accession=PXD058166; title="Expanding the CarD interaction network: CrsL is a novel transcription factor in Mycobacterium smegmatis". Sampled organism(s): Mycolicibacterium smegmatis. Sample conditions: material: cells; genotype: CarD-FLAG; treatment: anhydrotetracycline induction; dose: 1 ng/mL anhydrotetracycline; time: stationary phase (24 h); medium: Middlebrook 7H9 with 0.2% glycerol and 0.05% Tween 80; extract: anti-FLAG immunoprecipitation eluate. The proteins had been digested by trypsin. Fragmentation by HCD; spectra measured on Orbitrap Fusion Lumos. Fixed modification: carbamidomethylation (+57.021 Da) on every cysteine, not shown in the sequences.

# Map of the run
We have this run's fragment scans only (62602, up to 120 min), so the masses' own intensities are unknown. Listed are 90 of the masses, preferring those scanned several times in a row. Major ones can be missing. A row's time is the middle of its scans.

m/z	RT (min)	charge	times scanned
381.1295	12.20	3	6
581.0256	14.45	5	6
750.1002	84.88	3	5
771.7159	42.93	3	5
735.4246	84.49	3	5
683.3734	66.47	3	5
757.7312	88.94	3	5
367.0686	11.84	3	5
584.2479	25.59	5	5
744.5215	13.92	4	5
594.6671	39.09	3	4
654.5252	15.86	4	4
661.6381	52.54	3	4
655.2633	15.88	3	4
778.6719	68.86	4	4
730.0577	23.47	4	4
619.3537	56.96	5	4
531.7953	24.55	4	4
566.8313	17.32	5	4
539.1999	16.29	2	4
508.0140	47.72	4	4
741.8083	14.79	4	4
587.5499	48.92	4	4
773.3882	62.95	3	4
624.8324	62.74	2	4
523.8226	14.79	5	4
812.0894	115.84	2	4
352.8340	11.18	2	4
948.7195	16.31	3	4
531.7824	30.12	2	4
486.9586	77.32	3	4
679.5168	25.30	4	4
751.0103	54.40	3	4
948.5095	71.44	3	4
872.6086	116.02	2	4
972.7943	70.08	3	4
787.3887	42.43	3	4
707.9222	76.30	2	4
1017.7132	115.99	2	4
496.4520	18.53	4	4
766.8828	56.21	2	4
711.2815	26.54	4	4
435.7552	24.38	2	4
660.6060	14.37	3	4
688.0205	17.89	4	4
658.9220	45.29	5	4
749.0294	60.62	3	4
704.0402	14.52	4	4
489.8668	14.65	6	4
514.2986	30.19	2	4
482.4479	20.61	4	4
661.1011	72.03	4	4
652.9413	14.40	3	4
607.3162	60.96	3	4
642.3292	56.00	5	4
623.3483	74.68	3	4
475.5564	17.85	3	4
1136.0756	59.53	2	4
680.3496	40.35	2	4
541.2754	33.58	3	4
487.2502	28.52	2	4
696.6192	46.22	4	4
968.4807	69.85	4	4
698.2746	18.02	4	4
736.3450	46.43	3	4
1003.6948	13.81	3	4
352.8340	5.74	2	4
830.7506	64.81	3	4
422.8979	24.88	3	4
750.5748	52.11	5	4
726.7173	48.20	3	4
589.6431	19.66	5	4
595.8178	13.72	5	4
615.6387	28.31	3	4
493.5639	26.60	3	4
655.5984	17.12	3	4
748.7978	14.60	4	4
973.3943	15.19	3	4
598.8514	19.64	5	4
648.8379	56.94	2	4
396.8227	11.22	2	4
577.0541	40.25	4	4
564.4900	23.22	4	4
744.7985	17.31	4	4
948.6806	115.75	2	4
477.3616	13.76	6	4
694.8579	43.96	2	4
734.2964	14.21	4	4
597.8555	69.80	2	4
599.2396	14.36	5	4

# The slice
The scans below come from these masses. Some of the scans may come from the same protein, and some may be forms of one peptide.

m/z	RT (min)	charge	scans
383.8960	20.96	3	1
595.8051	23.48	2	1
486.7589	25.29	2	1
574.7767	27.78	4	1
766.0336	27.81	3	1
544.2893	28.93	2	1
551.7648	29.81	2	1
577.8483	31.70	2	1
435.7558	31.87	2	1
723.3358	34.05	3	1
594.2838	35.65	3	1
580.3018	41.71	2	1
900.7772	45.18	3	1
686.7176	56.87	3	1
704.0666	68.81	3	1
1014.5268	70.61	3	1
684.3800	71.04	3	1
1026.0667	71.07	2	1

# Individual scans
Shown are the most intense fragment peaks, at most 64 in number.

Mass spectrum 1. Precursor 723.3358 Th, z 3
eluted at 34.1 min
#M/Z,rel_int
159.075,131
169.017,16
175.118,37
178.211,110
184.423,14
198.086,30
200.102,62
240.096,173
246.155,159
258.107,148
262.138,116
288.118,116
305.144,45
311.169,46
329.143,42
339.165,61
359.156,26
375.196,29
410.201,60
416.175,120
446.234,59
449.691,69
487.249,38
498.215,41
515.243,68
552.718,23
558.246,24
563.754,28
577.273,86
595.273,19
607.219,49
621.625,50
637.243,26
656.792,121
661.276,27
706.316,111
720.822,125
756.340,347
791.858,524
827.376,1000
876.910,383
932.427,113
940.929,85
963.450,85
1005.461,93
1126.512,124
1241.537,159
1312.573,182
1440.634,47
Assignment: SAEQVAAAQADYEKEMAEAR
Chance of being right: 0.99
Assigned peaks: b2 159.075 | y1 175.118 | internal-AQ 200.102 | internal-EQ-H2O 240.096 | y2 246.155 | internal-EQ 258.107 | b3 288.118 | internal-AEQ 329.143 | y3 375.196 | b4 416.175 | y4 446.234 | a5 487.249 | b5-NH3 498.215 | b5 515.243 | y5 577.273 | y11++ 656.792 | y6 706.316 | y12++ 720.822 | y13++ 756.340 | y14++ 791.858 | y15++ 827.376 | y16++ 876.910 | y17-NH3++ 932.427 | y8 963.450 | y18++ 1005.461 | y9 1126.512 | y10 1241.537 | y11 1312.573 | y12 1440.634

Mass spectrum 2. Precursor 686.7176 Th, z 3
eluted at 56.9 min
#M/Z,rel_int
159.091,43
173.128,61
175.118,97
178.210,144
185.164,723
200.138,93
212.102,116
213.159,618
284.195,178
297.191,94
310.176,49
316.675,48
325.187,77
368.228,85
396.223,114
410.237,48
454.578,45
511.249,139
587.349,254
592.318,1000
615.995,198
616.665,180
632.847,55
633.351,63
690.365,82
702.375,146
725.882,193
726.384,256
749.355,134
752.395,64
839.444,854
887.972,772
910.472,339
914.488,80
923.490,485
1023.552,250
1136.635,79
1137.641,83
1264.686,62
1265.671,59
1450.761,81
Assignment: VIAPGGLADQLLAHDGLIER
Chance of being right: 0.99
Assigned peaks: y1 175.118 | a2 185.164 | internal-PGG 212.102 | b2 213.159 | b3 284.195 | internal-PGGL 325.187 | internal-PGGLA 396.223 | internal-PGGLAD 511.249 | y5 587.349 | y17+++ 592.318 | y18+++ 615.995 | y11++ 632.847 | y11++ isotope 633.351 | y12++ 690.365 | y6 702.375 | y13++ 725.882 | y13++ isotope 726.384 | y17++ 887.972 | y8 910.472 | y18-H2O++ 914.488 | y18++ 923.490 | y9 1023.552 | y10 1136.635 | y10 isotope 1137.641 | y11 1264.686 | y13 1450.761

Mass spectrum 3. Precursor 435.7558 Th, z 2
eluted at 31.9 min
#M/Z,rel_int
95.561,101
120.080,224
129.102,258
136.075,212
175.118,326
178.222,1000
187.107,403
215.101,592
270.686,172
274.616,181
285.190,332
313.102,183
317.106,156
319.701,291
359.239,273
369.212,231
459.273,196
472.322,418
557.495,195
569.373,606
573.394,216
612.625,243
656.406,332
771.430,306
Assignment: VDSPLALR
Chance of being right: 0.99
Assigned peaks: y1 175.118 | a2 187.107 | b2 215.101 | y5++ 285.190 | y6-H2O++ 319.701 | y3 359.239 | internal-SPLA 369.212 | y4 472.322 | y5 569.373 | y6 656.406 | y7 771.430

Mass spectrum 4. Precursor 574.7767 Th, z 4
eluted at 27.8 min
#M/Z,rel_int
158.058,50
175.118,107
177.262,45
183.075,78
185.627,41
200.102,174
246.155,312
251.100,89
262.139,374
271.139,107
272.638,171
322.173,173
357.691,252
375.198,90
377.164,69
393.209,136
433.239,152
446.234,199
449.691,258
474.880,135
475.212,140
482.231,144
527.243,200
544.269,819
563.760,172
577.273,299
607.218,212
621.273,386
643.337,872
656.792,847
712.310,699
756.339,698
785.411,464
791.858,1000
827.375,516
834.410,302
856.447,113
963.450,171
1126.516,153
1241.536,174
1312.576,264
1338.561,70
Compared with scan 1, this peptide measures about 128.09 Da heavier. The peaks in common include scan 1's y8, y9, y10, y11, y11++, y13++, y14++ and y15++. Shifted by that mass: scan 1's b4 to 544.269 (b5 here), b5 to 643.337 (b6 here), y6 to 834.410 (y7 here).
Assignment: KSAEQVAAAQADYEKEMAEAR
Chance of being right: 0.99
Assigned peaks: y1 175.118 | internal-AQ 200.102 | y2 246.155 | internal-AAQ 271.139 | b5++ 272.638 | b6++ 322.173 | b7++ 357.691 | y3 375.198 | b8++ 393.209 | y4 446.234 | y8++ 482.231 | b5-NH3 527.243 | b5 544.269 | y9++ 563.760 | y5 577.273 | y10++ 621.273 | b6 643.337 | y11++ 656.792 | y12-NH3++ 712.310 | y13++ 756.339 | b8 785.411 | y14++ 791.858 | y15++ 827.375 | y7 834.410 | b9 856.447 | y8 963.450 | y9 1126.516 | y10 1241.536 | y11 1312.576

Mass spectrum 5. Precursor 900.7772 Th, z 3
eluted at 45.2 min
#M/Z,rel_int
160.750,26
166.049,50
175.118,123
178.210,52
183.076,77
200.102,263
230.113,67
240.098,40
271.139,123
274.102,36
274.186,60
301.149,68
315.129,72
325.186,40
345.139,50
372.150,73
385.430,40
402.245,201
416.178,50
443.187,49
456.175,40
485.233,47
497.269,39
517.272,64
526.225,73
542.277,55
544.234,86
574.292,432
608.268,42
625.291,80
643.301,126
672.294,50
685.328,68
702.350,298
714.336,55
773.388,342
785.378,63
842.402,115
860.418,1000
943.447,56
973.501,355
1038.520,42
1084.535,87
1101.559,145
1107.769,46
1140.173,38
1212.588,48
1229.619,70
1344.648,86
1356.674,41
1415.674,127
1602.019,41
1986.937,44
Assignment: AQASGEVAQTLTQADQQLSAQGDQVR
Chance of being right: 0.99
Assigned peaks: y1 175.118 | b2-NH3 183.076 | b2 200.102 | internal-QT 230.113 | b3 271.139 | internal-SGE 274.102 | y2 274.186 | internal-AQT 301.149 | internal-QAD 315.129 | internal-ASGE 345.139 | internal-DQQ 372.150 | y3 402.245 | internal-TQAD 416.178 | internal-QADQ 443.187 | internal-DQQL 485.233 | y4 517.272 | b6-H2O 526.225 | y10-H2O++ 542.277 | b6 544.234 | y5 574.292 | b7-H2O 625.291 | b7 643.301 | y6-NH3 685.328 | y6 702.350 | b8 714.336 | y7 773.388 | b9 842.402 | y8 860.418 | b10 943.447 | y9 973.501 | b11-H2O 1038.520 | y10-NH3 1084.535 | y10 1101.559 | y11-NH3 1212.588 | y11 1229.619 | y12 1344.648 | b14 1356.674 | y13 1415.674

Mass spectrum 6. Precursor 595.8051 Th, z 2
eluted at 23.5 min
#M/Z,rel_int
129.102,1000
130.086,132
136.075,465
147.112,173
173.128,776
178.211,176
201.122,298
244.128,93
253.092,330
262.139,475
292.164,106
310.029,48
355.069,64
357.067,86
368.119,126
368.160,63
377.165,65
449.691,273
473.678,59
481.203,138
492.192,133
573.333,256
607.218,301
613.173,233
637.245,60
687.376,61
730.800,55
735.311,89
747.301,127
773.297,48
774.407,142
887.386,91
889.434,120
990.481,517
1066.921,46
Assignment: TVTDSNPLTSR
Chance of being right: 0.99
Assigned peaks: a2 173.128 | b2 201.122 | y5 573.333 | y6 687.376 | y7 774.407 | y8 889.434 | y9 990.481

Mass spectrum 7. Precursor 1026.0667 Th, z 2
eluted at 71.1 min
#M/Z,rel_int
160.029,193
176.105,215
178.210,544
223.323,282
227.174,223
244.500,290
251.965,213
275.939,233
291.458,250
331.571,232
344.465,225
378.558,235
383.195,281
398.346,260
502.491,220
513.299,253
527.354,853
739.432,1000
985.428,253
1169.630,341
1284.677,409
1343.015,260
Assignment: LLAEGGLLDTLTDPDGPLLK
Chance of being right: 0.90
Assigned peaks: b2 227.174 | y5 527.354 | y7 739.432 | y11 1169.630 | y12 1284.677

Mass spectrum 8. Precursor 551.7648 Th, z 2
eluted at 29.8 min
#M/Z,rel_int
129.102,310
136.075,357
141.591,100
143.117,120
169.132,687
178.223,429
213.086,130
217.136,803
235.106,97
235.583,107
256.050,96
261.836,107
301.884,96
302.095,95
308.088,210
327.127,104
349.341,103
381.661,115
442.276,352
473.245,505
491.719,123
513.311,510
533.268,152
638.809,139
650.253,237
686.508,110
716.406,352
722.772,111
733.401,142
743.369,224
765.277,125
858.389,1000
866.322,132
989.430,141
Assignment: LMDDDAPLGR
Chance of being right: 0.99
Assigned peaks: a2 217.136 | internal-DDA 302.095 | y4 442.276 | y5 513.311 | y7 743.369 | y8 858.389 | y9 989.430

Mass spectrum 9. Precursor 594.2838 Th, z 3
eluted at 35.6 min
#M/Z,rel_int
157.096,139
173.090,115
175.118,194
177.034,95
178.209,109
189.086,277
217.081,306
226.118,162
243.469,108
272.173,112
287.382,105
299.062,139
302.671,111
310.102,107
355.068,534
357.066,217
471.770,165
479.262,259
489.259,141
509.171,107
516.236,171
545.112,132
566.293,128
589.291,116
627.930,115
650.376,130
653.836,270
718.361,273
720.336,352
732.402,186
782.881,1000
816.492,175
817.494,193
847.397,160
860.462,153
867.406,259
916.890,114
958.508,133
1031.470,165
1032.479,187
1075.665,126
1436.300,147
Assignment: SEEEIRAEAAELYDR
Chance of being right: 0.90
Assigned peaks: y1 175.118 | a2 189.086 | b2 217.081 | y4 566.293 | y11++ 653.836 | y12++ 718.361 | y13++ 782.881 | y14++ 847.397

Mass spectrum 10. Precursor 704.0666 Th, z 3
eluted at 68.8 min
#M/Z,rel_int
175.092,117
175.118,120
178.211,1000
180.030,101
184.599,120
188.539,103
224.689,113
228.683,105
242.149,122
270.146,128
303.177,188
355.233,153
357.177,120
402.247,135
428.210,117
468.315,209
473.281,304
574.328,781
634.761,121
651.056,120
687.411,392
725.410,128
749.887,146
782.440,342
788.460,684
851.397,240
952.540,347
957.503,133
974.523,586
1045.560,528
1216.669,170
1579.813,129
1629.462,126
Assignment: IGIAIADAGLGIAGETLTAVQR
Chance of being right: 0.98
Assigned peaks: y1 175.118 | internal-GIA 242.149 | y2 303.177 | b4 355.233 | internal-DAGL 357.177 | y3 402.247 | b5 468.315 | y4 473.281 | y5 574.328 | y6 687.411 | b8 725.410 | b9 782.440 | y7 788.460 | b11 952.540 | y9-NH3 957.503 | y9 974.523 | y10 1045.560

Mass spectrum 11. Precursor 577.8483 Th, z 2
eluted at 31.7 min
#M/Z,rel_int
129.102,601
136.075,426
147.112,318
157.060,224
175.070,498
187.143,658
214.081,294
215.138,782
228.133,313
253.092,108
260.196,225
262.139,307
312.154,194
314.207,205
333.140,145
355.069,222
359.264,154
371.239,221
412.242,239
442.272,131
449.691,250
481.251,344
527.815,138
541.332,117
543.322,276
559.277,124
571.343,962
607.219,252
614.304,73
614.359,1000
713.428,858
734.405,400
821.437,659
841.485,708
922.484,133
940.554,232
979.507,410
Assignment: TLVQVATAPVR
Chance of being right: 0.99
Assigned peaks: a2 187.143 | b2 215.138 | internal-VQ 228.133 | b3 314.207 | y3 371.239 | y8-H2O++ 412.242 | b5 541.332 | y5 543.322 | y6 614.359 | y8 841.485 | y9 940.554
Probable co-eluting peptide: SSGTSYPDVLK/2 at m/z 577.29, with y1 147.112 | b2 175.070 | y2 260.196 | b4 333.140 | y3 359.264 | y5 571.343 | y6 734.405 | y7 821.437 | y8 922.484 | y9 979.507

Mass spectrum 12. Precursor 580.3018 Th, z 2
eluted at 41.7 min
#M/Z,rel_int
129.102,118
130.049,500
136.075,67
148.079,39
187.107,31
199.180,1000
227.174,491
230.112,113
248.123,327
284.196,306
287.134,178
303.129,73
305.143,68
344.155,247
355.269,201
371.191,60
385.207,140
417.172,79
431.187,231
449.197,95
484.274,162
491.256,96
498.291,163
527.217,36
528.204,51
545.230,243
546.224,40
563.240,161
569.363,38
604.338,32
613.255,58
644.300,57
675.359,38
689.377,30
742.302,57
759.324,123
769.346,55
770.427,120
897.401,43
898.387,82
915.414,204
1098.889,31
Assignment: ILGVDVNSGGTQ
Chance of being right: 0.99
Assigned peaks: y1-NH3 130.049 | a2 199.180 | b2 227.174 | y2-H2O 230.112 | y2 248.123 | b3 284.196 | y3-H2O 287.134 | internal-SGGT 303.129 | y3 305.143 | y4-H2O 344.155 | internal-GVDV 371.191 | internal-LGVD 385.207 | y5-H2O 431.187 | y5 449.197 | b5 498.291 | y6-H2O 545.230 | y6 563.240 | y7-H2O 644.300 | y8-H2O 759.324 | y10-H2O 915.414

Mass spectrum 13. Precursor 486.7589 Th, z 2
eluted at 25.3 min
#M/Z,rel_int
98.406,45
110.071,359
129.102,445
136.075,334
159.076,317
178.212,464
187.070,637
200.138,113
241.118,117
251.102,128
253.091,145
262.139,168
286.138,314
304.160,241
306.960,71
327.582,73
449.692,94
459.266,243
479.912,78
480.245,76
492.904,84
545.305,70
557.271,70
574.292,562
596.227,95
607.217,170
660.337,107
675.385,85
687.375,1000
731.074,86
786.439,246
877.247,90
Assignment: DAVLDNAVR
Chance of being right: 0.99
Assigned peaks: a2 159.076 | b2 187.070 | b3 286.138 | y4 459.266 | y5-NH3 557.271 | y5 574.292 | y6 687.375 | y7 786.439

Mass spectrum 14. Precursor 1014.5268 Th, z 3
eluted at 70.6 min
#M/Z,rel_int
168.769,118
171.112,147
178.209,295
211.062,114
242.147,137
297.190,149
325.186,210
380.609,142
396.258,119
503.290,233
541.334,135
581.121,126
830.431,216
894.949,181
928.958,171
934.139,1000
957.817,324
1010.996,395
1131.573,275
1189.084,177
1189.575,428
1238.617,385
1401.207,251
Assignment: AVAPGGLVDQITMEGGLLDRLTTDDGALSR
Chance of being right: 0.90
Assigned peaks: b2 171.112 | b3 242.147 | internal-VAPG 325.186 | y5 503.290 | y16++ 830.431 | y17++ 894.949 | y27+++ 934.139 | y28+++ 957.817 | y19++ 1010.996 | y21++ 1131.573 | y22++ 1189.084 | y22++ isotope 1189.575 | y23++ 1238.617

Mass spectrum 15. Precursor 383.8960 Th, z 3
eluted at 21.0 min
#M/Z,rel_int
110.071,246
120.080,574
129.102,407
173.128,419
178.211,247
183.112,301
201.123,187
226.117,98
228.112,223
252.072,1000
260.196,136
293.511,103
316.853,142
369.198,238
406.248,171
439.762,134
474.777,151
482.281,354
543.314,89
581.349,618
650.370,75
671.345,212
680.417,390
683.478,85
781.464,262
Assignment: VTAPTVVIHGR
Chance of being right: 0.99
Assigned peaks: imm. H 110.071 | a2 173.128 | b2-H2O 183.112 | b2 201.123 | y8+++ 293.511 | y3 369.198 | y8++ 439.762 | y4 482.281 | y5 581.349 | y6 680.417 | y7 781.464

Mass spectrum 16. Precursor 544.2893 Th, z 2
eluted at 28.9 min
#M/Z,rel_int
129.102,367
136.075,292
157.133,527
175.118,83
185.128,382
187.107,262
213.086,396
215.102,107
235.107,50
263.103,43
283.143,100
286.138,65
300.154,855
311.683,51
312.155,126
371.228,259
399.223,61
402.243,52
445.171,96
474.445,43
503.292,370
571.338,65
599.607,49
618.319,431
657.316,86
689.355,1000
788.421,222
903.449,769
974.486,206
Assignment: LADVADTLNR
Chance of being right: 0.99
Assigned peaks: a2 157.133 | y1 175.118 | b2 185.128 | internal-DV-CO 187.107 | internal-DV 215.102 | internal-ADV 286.138 | b3 300.154 | a4 371.228 | b4 399.223 | y3 402.243 | y4 503.292 | y5 618.319 | y6 689.355 | y7 788.421 | y8 903.449 | y9 974.486

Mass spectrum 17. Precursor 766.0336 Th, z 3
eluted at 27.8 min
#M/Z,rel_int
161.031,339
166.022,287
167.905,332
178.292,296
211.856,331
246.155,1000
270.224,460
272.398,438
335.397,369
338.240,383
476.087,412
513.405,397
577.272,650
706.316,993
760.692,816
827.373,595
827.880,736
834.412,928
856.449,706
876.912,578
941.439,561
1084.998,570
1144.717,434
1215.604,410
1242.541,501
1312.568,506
Same neutral mass as scan 4, at another charge and at about the same time. The peaks in common include scan 4's b9, y2, y5, y7, y11 and y15++.
Assignment: KSAEQVAAAQADYEKEMAEAR
Chance of being right: 0.90
Assigned peaks: y2 246.155 | y5 577.272 | y6 706.316 | y15++ 827.373 | y15++ isotope 827.880 | y7 834.412 | b9 856.449 | y16++ 876.912 | y11 1312.568

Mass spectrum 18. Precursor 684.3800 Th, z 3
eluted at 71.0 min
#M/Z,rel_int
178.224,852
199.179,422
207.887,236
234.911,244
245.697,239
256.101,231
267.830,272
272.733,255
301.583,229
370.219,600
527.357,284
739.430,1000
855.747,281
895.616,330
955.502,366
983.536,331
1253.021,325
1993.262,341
Assignment: LLAEGGLLDTLTDPDGPLLK
Chance of being right: 0.60
Assigned peaks: a2 199.179 | y7++ 370.219 | y5 527.357 | y7 739.430 | y9 955.502 | b10 983.536

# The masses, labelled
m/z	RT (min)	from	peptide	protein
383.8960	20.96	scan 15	VTAPTVVIHGR	Hydrolase, alpha/beta fold family protein (A0QS51)
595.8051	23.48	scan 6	TVTDSNPLTSR	Uncharacterized protein (A0R4L2)
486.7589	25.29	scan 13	DAVLDNAVR	Hydrolase, alpha/beta fold family protein (A0QS51)
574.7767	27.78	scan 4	KSAEQVAAAQADYEKEMAEAR	atpF
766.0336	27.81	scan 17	KSAEQVAAAQADYEKEMAEAR	atpF
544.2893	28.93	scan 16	LADVADTLNR	Uncharacterized protein (A0R4L2)
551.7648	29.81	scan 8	LMDDDAPLGR	Uncharacterized protein (A0R4L2)
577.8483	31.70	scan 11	TLVQVATAPVR	Uncharacterized protein (A0R4L2)
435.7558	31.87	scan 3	VDSPLALR	Hydrolase, alpha/beta fold family protein (A0QS51)
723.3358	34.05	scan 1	SAEQVAAAQADYEKEMAEAR	atpF
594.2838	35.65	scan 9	SEEEIRAEAAELYDR	Hydrolase, alpha/beta fold family protein (A0QS51)
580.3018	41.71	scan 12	ILGVDVNSGGTQ	atpF
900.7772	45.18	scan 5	AQASGEVAQTLTQADQQLSAQGDQVR	atpF
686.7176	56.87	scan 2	VIAPGGLADQLLAHDGLIER	Uncharacterized protein (A0R4L2)
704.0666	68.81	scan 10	IGIAIADAGLGIAGETLTAVQR	Uncharacterized protein (A0R4L2)
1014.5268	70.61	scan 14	AVAPGGLVDQITMEGGLLDRLTTDDGALSR	Uncharacterized protein (A0R4L2)
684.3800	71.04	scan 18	LLAEGGLLDTLTDPDGPLLK (uncertain)	Uncharacterized protein (A0R4L2), if the peptide is right
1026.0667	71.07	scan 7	LLAEGGLLDTLTDPDGPLLK	Uncharacterized protein (A0R4L2)

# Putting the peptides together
- Scans 1, 4, 5, 12 and 17: 4 peptides of ATP synthase subunit b (atpF, A0R204). These scans cover residues 73-93, 116-141 and 159-170 of its 170 residues.
- Scans 2, 6, 7, 8, 10, 11, 14 and 16: 8 peptides of Uncharacterized protein (MSMEG_5873, A0R4L2). These scans cover residues 6-49, 71-80, 121-170 and 181-210 of its 272 residues. Scan 18 may belong here too.
- Scans 3, 9, 13 and 15: 4 peptides of Hydrolase, alpha/beta fold family protein (MSMEG_1352, A0QS51). These scans cover residues 79-86, 181-189, 202-216 and 243-253 of its 305 residues.